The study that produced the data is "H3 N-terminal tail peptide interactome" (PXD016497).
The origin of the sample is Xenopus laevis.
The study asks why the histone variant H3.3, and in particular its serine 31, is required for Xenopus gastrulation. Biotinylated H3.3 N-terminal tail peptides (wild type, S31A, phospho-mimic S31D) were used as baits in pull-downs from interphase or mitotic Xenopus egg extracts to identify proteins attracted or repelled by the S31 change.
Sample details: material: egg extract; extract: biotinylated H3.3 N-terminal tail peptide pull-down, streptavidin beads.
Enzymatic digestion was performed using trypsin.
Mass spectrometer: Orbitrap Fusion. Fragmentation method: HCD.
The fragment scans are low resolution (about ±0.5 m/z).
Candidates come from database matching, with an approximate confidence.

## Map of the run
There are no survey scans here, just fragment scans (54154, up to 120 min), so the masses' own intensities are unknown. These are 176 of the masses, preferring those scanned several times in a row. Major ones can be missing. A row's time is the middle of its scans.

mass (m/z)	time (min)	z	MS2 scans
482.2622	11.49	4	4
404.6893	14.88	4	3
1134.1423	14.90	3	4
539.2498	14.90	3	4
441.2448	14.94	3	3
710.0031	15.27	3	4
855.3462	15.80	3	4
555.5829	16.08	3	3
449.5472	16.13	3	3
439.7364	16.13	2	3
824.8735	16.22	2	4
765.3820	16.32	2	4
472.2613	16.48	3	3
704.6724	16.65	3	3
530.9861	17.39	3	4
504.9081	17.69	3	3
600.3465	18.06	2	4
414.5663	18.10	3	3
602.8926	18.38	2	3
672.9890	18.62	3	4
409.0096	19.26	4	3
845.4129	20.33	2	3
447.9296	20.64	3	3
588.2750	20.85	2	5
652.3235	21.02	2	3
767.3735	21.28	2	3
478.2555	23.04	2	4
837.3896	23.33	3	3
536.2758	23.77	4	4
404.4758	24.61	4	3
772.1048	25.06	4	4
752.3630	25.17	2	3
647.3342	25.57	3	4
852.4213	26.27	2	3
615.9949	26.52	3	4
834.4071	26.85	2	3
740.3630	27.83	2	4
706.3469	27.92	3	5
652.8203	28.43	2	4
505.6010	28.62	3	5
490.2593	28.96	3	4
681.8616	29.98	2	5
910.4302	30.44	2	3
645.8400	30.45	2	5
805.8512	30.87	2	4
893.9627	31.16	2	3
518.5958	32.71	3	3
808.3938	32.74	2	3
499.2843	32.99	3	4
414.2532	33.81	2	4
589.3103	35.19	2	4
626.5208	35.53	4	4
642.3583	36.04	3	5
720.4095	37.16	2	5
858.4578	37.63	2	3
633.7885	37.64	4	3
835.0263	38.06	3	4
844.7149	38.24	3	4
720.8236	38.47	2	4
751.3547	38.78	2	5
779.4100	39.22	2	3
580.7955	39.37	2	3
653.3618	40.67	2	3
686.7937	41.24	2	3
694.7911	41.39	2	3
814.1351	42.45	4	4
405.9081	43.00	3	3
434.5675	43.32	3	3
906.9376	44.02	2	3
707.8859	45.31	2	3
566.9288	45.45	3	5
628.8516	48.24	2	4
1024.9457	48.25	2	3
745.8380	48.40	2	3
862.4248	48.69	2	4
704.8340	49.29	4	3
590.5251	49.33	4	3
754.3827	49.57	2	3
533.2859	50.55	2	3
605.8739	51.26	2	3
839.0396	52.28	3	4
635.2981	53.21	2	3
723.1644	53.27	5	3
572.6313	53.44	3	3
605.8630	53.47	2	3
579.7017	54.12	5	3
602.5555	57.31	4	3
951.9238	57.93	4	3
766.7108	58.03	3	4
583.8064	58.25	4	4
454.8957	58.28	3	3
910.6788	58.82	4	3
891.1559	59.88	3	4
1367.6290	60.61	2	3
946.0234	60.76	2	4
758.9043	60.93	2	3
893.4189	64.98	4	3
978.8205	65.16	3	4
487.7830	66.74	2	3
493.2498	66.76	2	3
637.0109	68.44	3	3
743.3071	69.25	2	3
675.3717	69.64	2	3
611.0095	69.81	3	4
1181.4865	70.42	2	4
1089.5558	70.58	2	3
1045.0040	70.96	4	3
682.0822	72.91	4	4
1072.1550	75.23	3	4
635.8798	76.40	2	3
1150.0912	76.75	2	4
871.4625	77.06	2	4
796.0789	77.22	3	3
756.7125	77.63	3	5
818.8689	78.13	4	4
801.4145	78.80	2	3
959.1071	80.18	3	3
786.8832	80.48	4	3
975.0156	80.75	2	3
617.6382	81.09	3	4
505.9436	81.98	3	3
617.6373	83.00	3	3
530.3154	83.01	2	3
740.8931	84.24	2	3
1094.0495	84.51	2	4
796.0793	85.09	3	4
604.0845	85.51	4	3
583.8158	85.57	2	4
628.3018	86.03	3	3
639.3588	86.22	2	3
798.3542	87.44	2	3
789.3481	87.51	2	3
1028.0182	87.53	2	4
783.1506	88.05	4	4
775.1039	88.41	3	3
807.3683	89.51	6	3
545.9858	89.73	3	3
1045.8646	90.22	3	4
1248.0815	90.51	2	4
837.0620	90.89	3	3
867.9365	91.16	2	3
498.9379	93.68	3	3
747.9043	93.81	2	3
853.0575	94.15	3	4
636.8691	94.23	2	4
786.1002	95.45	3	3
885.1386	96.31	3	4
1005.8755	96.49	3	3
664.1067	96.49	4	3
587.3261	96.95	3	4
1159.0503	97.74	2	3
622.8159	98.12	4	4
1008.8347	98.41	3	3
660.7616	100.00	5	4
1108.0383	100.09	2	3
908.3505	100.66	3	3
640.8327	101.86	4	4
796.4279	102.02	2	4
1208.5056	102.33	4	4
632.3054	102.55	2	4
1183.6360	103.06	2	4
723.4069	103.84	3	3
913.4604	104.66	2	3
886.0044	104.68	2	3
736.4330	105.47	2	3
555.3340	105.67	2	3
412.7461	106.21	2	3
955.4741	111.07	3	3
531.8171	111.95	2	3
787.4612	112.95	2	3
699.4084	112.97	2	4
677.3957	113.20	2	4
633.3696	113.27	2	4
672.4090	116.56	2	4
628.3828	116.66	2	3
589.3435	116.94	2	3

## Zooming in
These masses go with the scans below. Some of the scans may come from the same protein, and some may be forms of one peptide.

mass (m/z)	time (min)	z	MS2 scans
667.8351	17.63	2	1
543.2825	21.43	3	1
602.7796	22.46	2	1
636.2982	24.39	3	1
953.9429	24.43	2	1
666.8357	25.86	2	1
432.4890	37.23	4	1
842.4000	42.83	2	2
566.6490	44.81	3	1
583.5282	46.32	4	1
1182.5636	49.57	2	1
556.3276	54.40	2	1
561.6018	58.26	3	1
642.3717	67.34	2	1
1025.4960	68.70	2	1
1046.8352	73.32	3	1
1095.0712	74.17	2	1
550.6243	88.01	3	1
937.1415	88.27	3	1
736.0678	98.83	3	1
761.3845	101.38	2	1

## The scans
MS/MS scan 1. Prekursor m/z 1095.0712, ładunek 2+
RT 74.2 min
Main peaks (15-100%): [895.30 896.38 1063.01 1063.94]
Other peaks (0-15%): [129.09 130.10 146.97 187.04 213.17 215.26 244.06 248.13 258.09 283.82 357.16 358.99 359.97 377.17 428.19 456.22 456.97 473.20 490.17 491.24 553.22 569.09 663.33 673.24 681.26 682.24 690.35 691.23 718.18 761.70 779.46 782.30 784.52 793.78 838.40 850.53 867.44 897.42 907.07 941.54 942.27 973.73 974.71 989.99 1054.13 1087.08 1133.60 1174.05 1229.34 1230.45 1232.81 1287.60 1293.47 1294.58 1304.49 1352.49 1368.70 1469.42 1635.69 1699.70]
Marked peaks: -
Sequence: unassigned

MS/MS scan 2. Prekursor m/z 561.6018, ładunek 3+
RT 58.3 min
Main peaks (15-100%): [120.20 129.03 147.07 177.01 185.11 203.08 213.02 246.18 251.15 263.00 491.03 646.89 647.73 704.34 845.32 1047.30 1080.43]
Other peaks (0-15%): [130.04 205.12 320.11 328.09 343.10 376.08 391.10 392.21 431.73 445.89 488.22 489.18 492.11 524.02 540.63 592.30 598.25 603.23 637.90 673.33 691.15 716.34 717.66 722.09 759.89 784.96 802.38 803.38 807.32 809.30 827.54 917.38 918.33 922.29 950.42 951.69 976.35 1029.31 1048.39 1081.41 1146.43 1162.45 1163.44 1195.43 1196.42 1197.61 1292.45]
Marked peaks:
147.07: y1
246.18: y2
489.18: y4
673.33: y6
802.38: y7
917.38: y8
1080.43: y9
540.63: y9²⁺
1195.43: y10
646.89: y11²⁺
431.73: y11³⁺
704.34: y12²⁺
129.03: b2
391.10: b4
488.22: b5
603.23: b6
343.10: y3-H2O
637.90: y11-H2O²⁺
759.89: b14-H2O²⁺
598.25: y10²⁺ or b11²⁺
120.20: imm. F
918.33: y8 13C
Sequence: AGFDPDYDEALKDVK
Certainty: firm, 99%
Source protein: DNA mismatch repair protein (XELAEV_18026119mg, A0A974HIR2)

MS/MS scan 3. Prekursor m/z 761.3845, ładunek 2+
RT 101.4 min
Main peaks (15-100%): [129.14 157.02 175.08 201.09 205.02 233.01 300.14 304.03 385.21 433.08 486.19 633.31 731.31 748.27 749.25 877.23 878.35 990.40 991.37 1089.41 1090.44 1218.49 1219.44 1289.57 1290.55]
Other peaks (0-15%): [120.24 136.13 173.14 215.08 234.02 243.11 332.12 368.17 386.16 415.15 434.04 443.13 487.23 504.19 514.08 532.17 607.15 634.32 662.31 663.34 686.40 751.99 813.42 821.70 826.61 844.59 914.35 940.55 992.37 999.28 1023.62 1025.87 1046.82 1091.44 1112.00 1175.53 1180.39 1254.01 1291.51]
Marked peaks:
175.08: y1
385.21: y3
486.19: y4
633.31: y5
748.27: y6
877.23: y7
990.40: y8
1089.41: y9
1218.49: y10
1289.57: y11
233.01: b2
304.03: b3
433.08: b4
532.17: b5
157.02: y1-H2O
368.17: y3-NH3
731.31: y6-NH3
215.08: b2-H2O
415.15: b4-H2O
514.08: b5-H2O
205.02: a2
504.19: a5
386.16: y3 13C
434.04: b4 13C
634.32: y5 13C
749.25: y6 13C
878.35: y7 13C
1090.44: y9 13C
1290.55: y11 13C
Sequence: TMAEVLEDFTPIR
Certainty: firm, 99%
Source protein: NADH dehydrogenase [ubiquinone] 1 subunit C2 (ndufc2.S, A3KMU9)

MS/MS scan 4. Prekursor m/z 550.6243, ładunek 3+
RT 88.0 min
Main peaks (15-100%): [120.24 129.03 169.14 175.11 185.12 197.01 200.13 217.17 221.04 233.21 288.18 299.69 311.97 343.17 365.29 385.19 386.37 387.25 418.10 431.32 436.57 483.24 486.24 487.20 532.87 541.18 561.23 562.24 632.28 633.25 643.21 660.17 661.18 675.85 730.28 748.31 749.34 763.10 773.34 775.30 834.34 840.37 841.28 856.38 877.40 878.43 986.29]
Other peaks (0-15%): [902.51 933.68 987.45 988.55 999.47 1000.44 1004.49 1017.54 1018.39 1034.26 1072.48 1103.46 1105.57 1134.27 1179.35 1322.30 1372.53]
Against scan 3, the neutral mass is about 128.10 Da heavier. The peaks in common include scan 3's y1, y3, y4, y6 and y7. Moved by the same mass: that scan's b4 to 561.23 (b5 here), b5 to 660.17 (b6 here).
Marked peaks:
175.11: y1
288.18: y2
385.19: y3
486.24: y4
748.31: y6
877.40: y7
561.23: b5
660.17: b6
773.34: b7
902.51: b8
1017.54: b9
1072.48: y9-NH3
643.21: b6-NH3
999.47: b9-H2O
632.28: a6
633.25: y5 or b11²⁺
487.20: y4 13C
749.34: y6 13C
878.43: y7 13C
Sequence: KTMAEVLEDFTPIR
Certainty: firm, 99%
Source protein: NADH dehydrogenase [ubiquinone] 1 subunit C2 (ndufc2.S, A3KMU9)

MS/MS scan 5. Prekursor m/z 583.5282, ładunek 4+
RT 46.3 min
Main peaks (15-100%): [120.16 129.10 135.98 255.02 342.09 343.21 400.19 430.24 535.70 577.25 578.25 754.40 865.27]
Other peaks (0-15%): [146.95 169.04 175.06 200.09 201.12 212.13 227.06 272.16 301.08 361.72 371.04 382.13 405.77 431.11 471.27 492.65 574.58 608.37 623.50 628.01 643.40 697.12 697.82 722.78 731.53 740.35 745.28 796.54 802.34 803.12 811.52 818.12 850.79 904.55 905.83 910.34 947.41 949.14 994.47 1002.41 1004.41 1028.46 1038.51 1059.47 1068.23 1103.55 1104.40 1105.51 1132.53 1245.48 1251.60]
Marked peaks:
175.06: y1
272.16: y2
430.24: y4
577.25: y5
740.35: y6
371.04: y6²⁺
754.40: y18³⁺
200.09: b2
1103.55: b9
722.78: b12²⁺
796.54: b13²⁺
120.16: imm. F
135.98: imm. Y
431.11: y4 13C
578.25: y5 13C
Sequence: AKKPYQEEEPEDFYFSAPR
Certainty: firm, 99%
Source protein: ADP-ribosylation factor GTPase-activating protein 3 (XELAEV_18016649mg, A0A974DBU2)

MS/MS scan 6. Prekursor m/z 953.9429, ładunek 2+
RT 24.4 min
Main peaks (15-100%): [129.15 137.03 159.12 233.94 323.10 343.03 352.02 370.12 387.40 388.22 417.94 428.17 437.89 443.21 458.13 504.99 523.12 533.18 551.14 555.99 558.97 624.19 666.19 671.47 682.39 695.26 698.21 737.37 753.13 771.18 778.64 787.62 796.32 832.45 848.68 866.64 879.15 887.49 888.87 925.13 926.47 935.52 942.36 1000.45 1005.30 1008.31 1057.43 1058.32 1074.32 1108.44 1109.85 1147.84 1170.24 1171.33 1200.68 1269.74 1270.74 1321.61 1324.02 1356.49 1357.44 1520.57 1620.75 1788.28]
Marked peaks:
233.94: y2
458.13: y4
771.18: y7
942.36: y9
1057.43: y10
1170.24: y11
1269.74: y12
1356.49: y13
1620.75: y15
159.12: b2
551.14: b5
737.37: b7
129.15: y1-H2O
370.12: b4-H2O
533.18: b5-H2O
832.45: b8-H2O
1005.30: b10-NH3
523.12: a5
1108.44: a11
1270.74: y12 13C
1357.44: y13 13C
Sequence: GTQTYSVLDGNPSESHSK
Certainty: firm, 99%
Source protein: DNA mismatch repair protein (XELAEV_18026119mg, A0A974HIR2)

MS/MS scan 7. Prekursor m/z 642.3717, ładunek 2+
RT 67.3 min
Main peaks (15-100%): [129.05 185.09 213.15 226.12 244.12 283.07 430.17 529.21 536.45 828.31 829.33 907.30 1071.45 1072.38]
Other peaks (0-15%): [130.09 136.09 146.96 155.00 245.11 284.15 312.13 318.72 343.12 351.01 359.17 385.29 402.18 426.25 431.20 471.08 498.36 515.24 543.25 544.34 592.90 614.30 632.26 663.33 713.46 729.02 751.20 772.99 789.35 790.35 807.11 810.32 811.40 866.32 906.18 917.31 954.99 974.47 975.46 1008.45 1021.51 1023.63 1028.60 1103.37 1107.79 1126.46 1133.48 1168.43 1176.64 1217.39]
Marked peaks:
146.96: y1
244.12: y2
359.17: y3
529.21: y5
789.35: y7
917.31: y8
974.47: y9
1071.45: y10
536.45: y10²⁺
213.15: b2
129.05: y1-H2O
226.12: y2-H2O
1023.63: b10-NH3
185.09: a2
614.30: a6
1072.38: y10 13C
Sequence: IVPGQFIAVDPK
Certainty: firm, 98%
Source protein: Splicing factor 3B subunit 3 (sf3b3.S, A0A1L8GF54)

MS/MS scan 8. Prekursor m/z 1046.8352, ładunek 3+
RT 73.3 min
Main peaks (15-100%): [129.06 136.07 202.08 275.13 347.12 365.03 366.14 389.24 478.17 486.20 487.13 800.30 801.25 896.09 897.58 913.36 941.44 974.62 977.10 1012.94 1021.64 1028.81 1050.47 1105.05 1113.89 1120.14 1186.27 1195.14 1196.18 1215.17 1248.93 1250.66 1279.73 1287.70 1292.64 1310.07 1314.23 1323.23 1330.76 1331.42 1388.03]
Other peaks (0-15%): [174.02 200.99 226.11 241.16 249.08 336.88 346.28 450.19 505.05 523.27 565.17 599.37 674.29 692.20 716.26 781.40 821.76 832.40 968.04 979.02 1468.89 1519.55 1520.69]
Marked peaks:
275.13: y3
389.24: y4
486.20: y5
599.37: y6
800.30: y8
1050.47: y10
1292.64: y12
941.44: y17²⁺
977.10: y18²⁺
1012.94: y19²⁺
1195.14: y22²⁺
1287.70: y24²⁺
1331.42: y25²⁺
1388.03: y26²⁺
202.08: b2
365.03: b3
478.17: b4
565.17: b5
129.06: y1-H2O
968.04: y18-H2O²⁺
347.12: b3-H2O
174.02: a2
450.19: a4
913.36: b8 or y9
1113.89: b20²⁺ or y21²⁺
136.07: imm. Y
366.14: b3 13C
487.13: y5 13C
801.25: y8 13C
Sequence: NSYISGQYSDAASFQNLNQHLNSLPNGAK
Certainty: firm, 99%
Source protein: Glucose-6-phosphate 1-dehydrogenase (g6pd.L, A0A8J1LEI1)

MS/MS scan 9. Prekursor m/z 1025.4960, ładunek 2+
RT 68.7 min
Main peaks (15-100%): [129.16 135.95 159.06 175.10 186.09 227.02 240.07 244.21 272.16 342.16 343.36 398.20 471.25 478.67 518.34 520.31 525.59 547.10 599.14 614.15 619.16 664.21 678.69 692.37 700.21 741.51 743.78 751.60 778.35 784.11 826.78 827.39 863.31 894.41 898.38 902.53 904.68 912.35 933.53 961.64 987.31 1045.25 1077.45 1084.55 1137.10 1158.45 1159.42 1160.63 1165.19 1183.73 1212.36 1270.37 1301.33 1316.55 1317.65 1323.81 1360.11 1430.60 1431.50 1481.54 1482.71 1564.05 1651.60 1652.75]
Marked peaks:
664.21: y7
827.39: y8
898.38: y9
1158.45: y11
1316.55: y13
1430.60: y14
159.06: b2
272.16: b3
244.21: a3
135.95: imm. Y
Sequence: SALQGYNGTIFAYGQTSSGK
Certainty: good, 90%
Source protein: Centromere-associated protein E (cenpe.L, A0A1L8HV01)

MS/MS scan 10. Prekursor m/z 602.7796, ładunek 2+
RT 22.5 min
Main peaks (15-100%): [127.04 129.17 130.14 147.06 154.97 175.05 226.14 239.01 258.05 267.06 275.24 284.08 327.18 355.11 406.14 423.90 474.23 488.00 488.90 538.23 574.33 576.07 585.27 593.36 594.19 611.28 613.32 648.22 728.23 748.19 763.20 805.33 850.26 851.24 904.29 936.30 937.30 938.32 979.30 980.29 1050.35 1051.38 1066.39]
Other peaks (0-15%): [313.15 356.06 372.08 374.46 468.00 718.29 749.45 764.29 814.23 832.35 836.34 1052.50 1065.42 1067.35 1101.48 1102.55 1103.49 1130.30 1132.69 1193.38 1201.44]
Marked peaks:
147.06: y1
275.24: y2
406.14: y3
648.22: y5
763.20: y6
850.26: y7
979.30: y8
1050.35: y9
574.33: y10²⁺
154.97: b2
226.14: b3
355.11: b4
832.35: y7-H2O
1130.30: y10-NH3
127.04: a2
593.36: precursor-H2O²⁺
764.29: y6 13C
851.24: y7 13C
1051.38: y9 13C
Sequence: GPAESDELMQK
Certainty: firm, 99%
Source protein: Glucose-6-phosphate 1-dehydrogenase (g6pd.L, A0A8J1LEI1)

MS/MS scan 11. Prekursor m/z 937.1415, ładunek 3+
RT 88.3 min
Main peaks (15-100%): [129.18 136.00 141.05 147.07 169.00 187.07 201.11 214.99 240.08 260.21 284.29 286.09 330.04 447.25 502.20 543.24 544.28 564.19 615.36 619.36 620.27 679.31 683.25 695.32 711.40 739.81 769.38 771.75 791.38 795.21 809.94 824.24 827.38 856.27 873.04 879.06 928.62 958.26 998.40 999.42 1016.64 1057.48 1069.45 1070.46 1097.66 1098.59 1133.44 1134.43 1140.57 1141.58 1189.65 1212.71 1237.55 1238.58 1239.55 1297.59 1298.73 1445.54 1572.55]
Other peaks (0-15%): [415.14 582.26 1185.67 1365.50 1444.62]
Marked peaks:
147.07: y1
260.21: y2
543.24: y5
827.38: y8
998.40: y10
1069.45: y11
1140.57: y12
1237.55: y13
619.36: y13²⁺
1365.50: y14
683.25: y14²⁺
1016.64: y19²⁺
1133.44: y21²⁺
214.99: b2
286.09: b3
415.14: b4
1297.59: b11
1444.62: b12
1572.55: b13
1134.43: b21²⁺
187.07: a2
136.00: imm. Y
999.42: y10 13C
1070.46: y11 13C
1238.58: y13 13C
Sequence: TLAEEAYFEKDFQPAAGNGNLPSVLK
Certainty: firm, 99%
Source protein: DNA mismatch repair protein (XELAEV_18026119mg, A0A974HIR2)

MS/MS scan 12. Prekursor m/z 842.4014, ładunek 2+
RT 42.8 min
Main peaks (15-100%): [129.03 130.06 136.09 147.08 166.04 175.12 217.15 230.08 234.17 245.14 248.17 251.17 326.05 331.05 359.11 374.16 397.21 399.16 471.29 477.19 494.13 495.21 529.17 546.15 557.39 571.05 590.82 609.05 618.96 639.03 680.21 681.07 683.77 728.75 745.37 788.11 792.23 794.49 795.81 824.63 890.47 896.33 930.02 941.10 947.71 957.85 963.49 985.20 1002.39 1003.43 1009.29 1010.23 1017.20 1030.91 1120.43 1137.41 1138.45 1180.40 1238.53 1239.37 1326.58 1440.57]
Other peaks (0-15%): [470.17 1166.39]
Marked peaks:
147.08: y1
234.17: y2
397.21: y3
494.13: y4
680.21: y6
896.33: y8
1009.29: y9
1137.41: y10
1238.53: y11
245.14: b2
359.11: b3
788.11: b7
129.03: y1-H2O
477.19: y4-NH3
1120.43: y10-NH3
529.17: b5-H2O
217.15: a2
331.05: a3
136.09: imm. Y
495.21: y4 13C
1138.45: y10 13C
Sequence: MLNSTQLESGEPYSK
Certainty: firm, 99%
Source protein: LOC398381 protein (znf217.L, Q6INT2)

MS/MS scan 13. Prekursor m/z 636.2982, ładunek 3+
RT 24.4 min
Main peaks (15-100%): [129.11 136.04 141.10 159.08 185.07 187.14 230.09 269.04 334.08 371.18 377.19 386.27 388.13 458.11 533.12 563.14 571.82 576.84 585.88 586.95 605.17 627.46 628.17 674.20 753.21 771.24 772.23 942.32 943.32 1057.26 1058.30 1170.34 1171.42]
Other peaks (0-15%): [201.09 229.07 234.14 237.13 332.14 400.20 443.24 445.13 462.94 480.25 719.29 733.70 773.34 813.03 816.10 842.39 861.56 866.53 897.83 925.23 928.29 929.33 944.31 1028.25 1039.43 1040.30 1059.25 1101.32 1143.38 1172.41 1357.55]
The same neutral mass as scan 6, at another charge and at about the same time. Shared peaks include scan 6's b2, y2, y4, y7, y9, y10 and y11.
Marked peaks:
234.14: y2
371.18: y3
458.11: y4
674.20: y6
771.24: y7
386.27: y7²⁺
443.24: y8²⁺
942.32: y9
1057.26: y10
1170.34: y11
585.88: y11²⁺
159.08: b2
388.13: b4
129.11: y1-H2O
753.21: y7-H2O
576.84: y11-H2O²⁺
141.10: b2-H2O
269.04: b3-H2O
533.12: b5-H2O
719.29: b7-H2O
925.23: y17²⁺ or y9-NH3
136.04: imm. Y
772.23: y7 13C
1058.30: y10 13C
1171.42: y11 13C
Sequence: GTQTYSVLDGNPSESHSK
Certainty: firm, 99%
Source protein: DNA mismatch repair protein (XELAEV_18026119mg, A0A974HIR2)

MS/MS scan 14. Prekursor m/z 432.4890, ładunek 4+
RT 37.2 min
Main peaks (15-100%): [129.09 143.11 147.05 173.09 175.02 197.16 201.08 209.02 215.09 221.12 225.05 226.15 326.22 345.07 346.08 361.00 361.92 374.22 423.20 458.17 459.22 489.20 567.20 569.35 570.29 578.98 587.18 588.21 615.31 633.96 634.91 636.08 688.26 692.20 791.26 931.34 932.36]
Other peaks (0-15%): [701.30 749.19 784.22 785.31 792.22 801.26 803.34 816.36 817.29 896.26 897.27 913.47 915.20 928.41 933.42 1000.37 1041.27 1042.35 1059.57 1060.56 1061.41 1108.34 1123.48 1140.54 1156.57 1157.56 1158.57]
Marked peaks:
147.05: y1
374.22: y3
489.20: y4
588.21: y5
701.30: y6
816.36: y7
931.34: y8
1059.57: y9
1156.57: y10
578.98: y10²⁺
129.09: y1-H2O
201.08: y2-NH3
913.47: y8-H2O
225.05: b2-H2O
215.09: a2
570.29: b10²⁺ or y5-H2O
817.29: y7 13C
1060.56: y9 13C
1157.56: y10 13C
Sequence: ELSLQPKDDIVDRAK
Certainty: good, 95%
Source protein: Glycine--tRNA ligase (gars1.L, Q6DEA1)

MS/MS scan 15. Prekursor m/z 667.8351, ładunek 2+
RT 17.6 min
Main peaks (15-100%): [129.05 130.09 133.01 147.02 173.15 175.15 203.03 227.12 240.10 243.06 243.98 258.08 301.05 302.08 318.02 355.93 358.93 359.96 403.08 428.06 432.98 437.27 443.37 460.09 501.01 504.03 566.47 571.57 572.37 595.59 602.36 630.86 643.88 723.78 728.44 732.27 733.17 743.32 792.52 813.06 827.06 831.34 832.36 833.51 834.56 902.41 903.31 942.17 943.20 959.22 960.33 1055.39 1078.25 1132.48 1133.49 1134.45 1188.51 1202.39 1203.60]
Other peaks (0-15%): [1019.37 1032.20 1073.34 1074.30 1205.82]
Marked peaks:
147.02: y1
403.08: y3
732.27: y6
831.34: y7
902.41: y8
1132.48: y10
1203.60: y11
602.36: y11²⁺
203.03: b2
318.02: b3
432.98: b4
504.03: b5
1188.51: b11
733.17: y6 13C
903.31: y8 13C
1133.49: y10 13C
Sequence: MADDAVTLDKQK
Certainty: firm, 99%
Source protein: DNA mismatch repair protein (XELAEV_18026119mg, A0A974HIR2)

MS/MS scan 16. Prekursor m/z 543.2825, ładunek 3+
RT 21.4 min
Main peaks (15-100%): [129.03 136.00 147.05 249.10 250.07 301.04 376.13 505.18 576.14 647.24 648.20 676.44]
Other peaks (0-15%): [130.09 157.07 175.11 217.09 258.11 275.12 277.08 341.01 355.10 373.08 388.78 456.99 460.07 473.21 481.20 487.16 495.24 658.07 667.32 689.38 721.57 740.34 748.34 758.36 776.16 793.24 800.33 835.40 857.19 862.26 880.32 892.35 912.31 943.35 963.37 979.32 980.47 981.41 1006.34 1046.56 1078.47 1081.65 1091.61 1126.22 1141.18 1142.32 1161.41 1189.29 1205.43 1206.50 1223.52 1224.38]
Marked peaks:
147.05: y1
275.12: y2
376.13: y3
505.18: y4
576.14: y5
647.24: y6
748.34: y7
835.40: y8
892.35: y9
979.32: y10
1223.52: y12
676.44: y13²⁺
277.08: b2
793.24: b7
880.32: b8
981.41: b9
129.03: y1-H2O
258.11: y2-NH3
487.16: y4-H2O
481.20: y10-H2O²⁺
1205.43: y12-H2O
667.32: y13-H2O²⁺
963.37: b9-H2O
249.10: a2
136.00: imm. Y
648.20: y6 13C
1206.50: y12-H2O 13C
1224.38: y12 13C
Sequence: YIKPFSGSTAAETQK
Certainty: firm, 99%
Source protein: DNA mismatch repair protein (XELAEV_18026119mg, A0A974HIR2)

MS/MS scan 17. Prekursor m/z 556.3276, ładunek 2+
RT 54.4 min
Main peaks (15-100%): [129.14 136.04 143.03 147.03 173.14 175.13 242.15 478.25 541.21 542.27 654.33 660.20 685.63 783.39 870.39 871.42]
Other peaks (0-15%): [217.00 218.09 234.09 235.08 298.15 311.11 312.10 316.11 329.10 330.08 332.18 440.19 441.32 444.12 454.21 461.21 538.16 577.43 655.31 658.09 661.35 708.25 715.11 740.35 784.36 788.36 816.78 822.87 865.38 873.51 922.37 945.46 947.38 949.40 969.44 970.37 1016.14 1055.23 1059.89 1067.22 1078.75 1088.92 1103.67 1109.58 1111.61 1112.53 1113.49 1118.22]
Marked peaks:
175.13: y1
444.12: y4
541.21: y5
654.33: y6
783.39: y7
870.39: y8
969.44: y9
143.03: b2
242.15: b3
329.10: b4
311.11: b4-H2O
312.10: b4-NH3
440.19: b5-H2O
708.25: b8-NH3
542.27: y5 13C
655.31: y6 13C
784.36: y7 13C
871.42: y8 13C
970.37: y9 13C
Sequence: AAVSELPGIVR
Certainty: firm, 99%
Source protein: Glycine--tRNA ligase (gars1.L, Q6DEA1)

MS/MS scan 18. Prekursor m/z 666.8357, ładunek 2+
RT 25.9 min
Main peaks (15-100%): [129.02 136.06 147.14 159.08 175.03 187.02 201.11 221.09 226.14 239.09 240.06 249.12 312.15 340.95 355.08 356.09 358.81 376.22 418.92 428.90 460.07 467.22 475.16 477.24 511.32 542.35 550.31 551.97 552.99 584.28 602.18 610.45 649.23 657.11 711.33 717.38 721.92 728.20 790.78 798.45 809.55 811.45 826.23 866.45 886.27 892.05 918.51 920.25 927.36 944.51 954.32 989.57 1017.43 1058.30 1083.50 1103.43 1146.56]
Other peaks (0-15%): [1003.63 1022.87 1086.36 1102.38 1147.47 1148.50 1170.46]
Marked peaks:
147.14: y1
376.22: y3
475.16: y4
717.38: y6
1017.43: y9
1146.56: y10
187.02: b2
1058.30: b10
129.02: y1-H2O
355.08: b4-H2O
711.33: b7-H2O
159.08: a2
1147.47: y10 13C
Sequence: SVEGENLEVTQK
Certainty: firm, 99%
Source protein: Centromere-associated protein E (cenpe.L, A0A1L8HV01)

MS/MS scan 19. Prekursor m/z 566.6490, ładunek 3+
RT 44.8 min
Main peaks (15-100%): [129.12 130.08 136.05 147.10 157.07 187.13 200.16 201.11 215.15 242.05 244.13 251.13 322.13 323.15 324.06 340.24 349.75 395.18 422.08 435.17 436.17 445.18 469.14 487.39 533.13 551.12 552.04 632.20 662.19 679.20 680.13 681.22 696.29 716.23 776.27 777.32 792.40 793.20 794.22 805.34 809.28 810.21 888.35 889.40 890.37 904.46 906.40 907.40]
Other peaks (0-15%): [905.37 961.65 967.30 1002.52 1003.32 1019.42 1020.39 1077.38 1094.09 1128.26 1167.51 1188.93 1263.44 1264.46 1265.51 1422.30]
Marked peaks:
147.10: y1
469.14: y4
696.29: y6
809.28: y7
1263.44: y11
632.20: y11²⁺
422.08: y11³⁺
793.20: y14²⁺
322.13: b3
435.17: b4
889.40: b8
445.18: b8²⁺
1002.52: b9
395.18: y3-NH3
792.40: y7-NH3
157.07: a2
776.27: b7 or b14²⁺
436.17: b4 13C
810.21: y7 13C
890.37: b8 13C
1264.46: y11 13C
Sequence: LAHIPDEIIQVGHQK
Certainty: firm, 99%
Source protein: DNA mismatch repair protein (XELAEV_18026119mg, A0A974HIR2)

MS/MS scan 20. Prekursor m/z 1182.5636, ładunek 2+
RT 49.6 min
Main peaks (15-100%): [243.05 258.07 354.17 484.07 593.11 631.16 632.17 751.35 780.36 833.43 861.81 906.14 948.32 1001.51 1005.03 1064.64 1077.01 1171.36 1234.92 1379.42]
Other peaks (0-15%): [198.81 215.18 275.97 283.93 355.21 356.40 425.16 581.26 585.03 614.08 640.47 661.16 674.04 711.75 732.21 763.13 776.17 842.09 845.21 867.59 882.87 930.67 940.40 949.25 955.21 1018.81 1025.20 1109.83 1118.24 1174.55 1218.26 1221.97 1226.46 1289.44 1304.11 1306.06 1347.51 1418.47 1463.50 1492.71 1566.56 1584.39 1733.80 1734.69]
Marked peaks:
275.97: y2
631.16: y5
732.21: y6
1005.03: y18²⁺
243.05: b2
581.26: b5
780.36: b7
948.32: b9
1733.80: b16
867.59: b16²⁺
258.07: y2-H2O
614.08: y5-NH3
1566.56: y14-H2O
215.18: a2
425.16: a4
632.17: y5 13C
1734.69: b16 13C
Sequence: LELPQKAPAPSEQNETPEEQE
Certainty: good, 90%
Source protein: Cysteine and histidine-rich domain-containing protein 1 (chordc1, Q6NUA0)

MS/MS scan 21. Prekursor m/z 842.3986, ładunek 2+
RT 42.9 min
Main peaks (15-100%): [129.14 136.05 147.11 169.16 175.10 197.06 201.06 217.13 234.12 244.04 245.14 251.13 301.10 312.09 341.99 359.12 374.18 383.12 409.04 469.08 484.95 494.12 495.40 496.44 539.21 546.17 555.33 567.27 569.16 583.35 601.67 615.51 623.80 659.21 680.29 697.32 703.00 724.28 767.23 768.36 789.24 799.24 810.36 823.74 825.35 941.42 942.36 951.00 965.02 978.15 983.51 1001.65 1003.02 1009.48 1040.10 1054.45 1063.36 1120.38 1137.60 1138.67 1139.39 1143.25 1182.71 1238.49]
Same precursor as scan 12 and at about the same time. Shared peaks include that scan's b3, y1, y2, y4, y6, y9, y10 and y11.
Marked peaks:
147.11: y1
234.12: y2
494.12: y4
680.29: y6
767.23: y7
1009.48: y9
1137.60: y10
569.16: y10²⁺
1238.49: y11
245.14: b2
359.12: b3
129.14: y1-H2O
341.99: b3-NH3
217.13: a2
136.05: imm. Y
768.36: y7 13C
1138.67: y10 13C
Sequence: MLNSTQLESGEPYSK
Certainty: firm, 99%
Source protein: LOC398381 protein (znf217.L, Q6INT2)

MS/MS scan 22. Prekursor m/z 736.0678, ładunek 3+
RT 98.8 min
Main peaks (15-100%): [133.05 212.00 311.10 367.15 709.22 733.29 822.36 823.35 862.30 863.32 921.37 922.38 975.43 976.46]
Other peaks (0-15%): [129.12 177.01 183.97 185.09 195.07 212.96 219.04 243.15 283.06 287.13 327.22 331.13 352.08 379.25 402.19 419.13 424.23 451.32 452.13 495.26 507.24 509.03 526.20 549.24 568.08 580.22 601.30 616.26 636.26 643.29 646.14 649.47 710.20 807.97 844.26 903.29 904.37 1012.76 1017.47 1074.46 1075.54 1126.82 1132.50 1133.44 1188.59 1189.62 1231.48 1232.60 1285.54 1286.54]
Marked peaks:
402.19: y4
549.24: y5
636.26: y6
733.29: y7
367.15: y7²⁺
862.30: y8
975.43: y9
1074.46: y10
1188.59: y11
1285.54: y12
643.29: y12²⁺
352.08: b3
177.01: b3²⁺
451.32: b4
580.22: b5
709.22: b6
822.36: b7
921.37: b8
1132.50: b10
1231.48: b11
616.26: b11²⁺
327.22: y3-H2O
844.26: y8-H2O
903.29: b16²⁺ or b8-H2O
710.20: b6 13C
823.35: b7 13C
863.32: y8 13C
922.38: b8 13C
976.46: y9 13C
1075.54: y10 13C
1133.44: b10 13C
1189.62: y11 13C
1232.60: b11 13C
1286.54: y12 13C
Sequence: TIHVEEIVPNVIEPSFGLGR
Certainty: firm, 99%
Source protein: Glycine--tRNA ligase (gars1.L, Q6DEA1)

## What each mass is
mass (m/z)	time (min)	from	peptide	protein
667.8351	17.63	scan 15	MADDAVTLDKQK	DNA mismatch repair protein (A0A974HIR2)
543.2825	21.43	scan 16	YIKPFSGSTAAETQK	DNA mismatch repair protein (A0A974HIR2)
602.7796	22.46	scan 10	GPAESDELMQK	g6pd.L
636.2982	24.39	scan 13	GTQTYSVLDGNPSESHSK	DNA mismatch repair protein (A0A974HIR2)
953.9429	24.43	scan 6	GTQTYSVLDGNPSESHSK	DNA mismatch repair protein (A0A974HIR2)
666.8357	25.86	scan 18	SVEGENLEVTQK	cenpe.L
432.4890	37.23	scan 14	ELSLQPKDDIVDRAK	gars1.L
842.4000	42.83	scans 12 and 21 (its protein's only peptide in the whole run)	MLNSTQLESGEPYSK	znf217.L (rests on one peptide)
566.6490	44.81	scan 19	LAHIPDEIIQVGHQK	DNA mismatch repair protein (A0A974HIR2)
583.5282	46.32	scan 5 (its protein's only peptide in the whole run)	AKKPYQEEEPEDFYFSAPR	ADP-ribosylation factor GTPase-activating protein 3 (A0A974DBU2) (rests on one peptide)
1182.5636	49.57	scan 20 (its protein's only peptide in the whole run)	LELPQKAPAPSEQNETPEEQE	chordc1 (rests on one peptide)
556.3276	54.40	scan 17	AAVSELPGIVR	gars1.L
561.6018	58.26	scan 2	AGFDPDYDEALKDVK	DNA mismatch repair protein (A0A974HIR2)
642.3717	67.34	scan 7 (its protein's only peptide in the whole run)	IVPGQFIAVDPK	sf3b3.S (rests on one peptide)
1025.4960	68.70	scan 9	SALQGYNGTIFAYGQTSSGK	cenpe.L
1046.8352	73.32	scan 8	NSYISGQYSDAASFQNLNQHLNSLPNGAK	g6pd.L
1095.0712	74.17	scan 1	unlabelled	-
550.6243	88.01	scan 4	KTMAEVLEDFTPIR	ndufc2.S
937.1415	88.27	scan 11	TLAEEAYFEKDFQPAAGNGNLPSVLK	DNA mismatch repair protein (A0A974HIR2)
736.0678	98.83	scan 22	TIHVEEIVPNVIEPSFGLGR	gars1.L
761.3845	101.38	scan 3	TMAEVLEDFTPIR	ndufc2.S

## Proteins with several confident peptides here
- Scans 2, 6, 11, 13, 15, 16 and 19: 6 peptides of DNA mismatch repair protein (XELAEV_18026119mg, A0A974HIR2). These scans cover residues 136-150, 167-178, 499-516, 615-640, 911-925 and 1287-1301 of its 1340 residues.
- Scans 3 and 4: 2 peptides of NADH dehydrogenase [ubiquinone] 1 subunit C2 (ndufc2.S, A3KMU9). These scans cover residues 97-110 of its 110 residues.
- Scans 8 and 10: 2 peptides of Glucose-6-phosphate 1-dehydrogenase (g6pd.L, A0A8J1LEI1). These scans cover residues 118-146 and 501-511 of its 528 residues.
- Scans 9 and 18: 2 peptides of Centromere-associated protein E (cenpe.L, A0A1L8HV01). These scans cover residues 71-90 and 1351-1362 of its 3316 residues.
- Scans 14, 17 and 22: 3 peptides of Glycine--tRNA ligase (gars1.L, Q6DEA1). These scans cover residues 117-131, 572-591 and 705-715 of its 747 residues.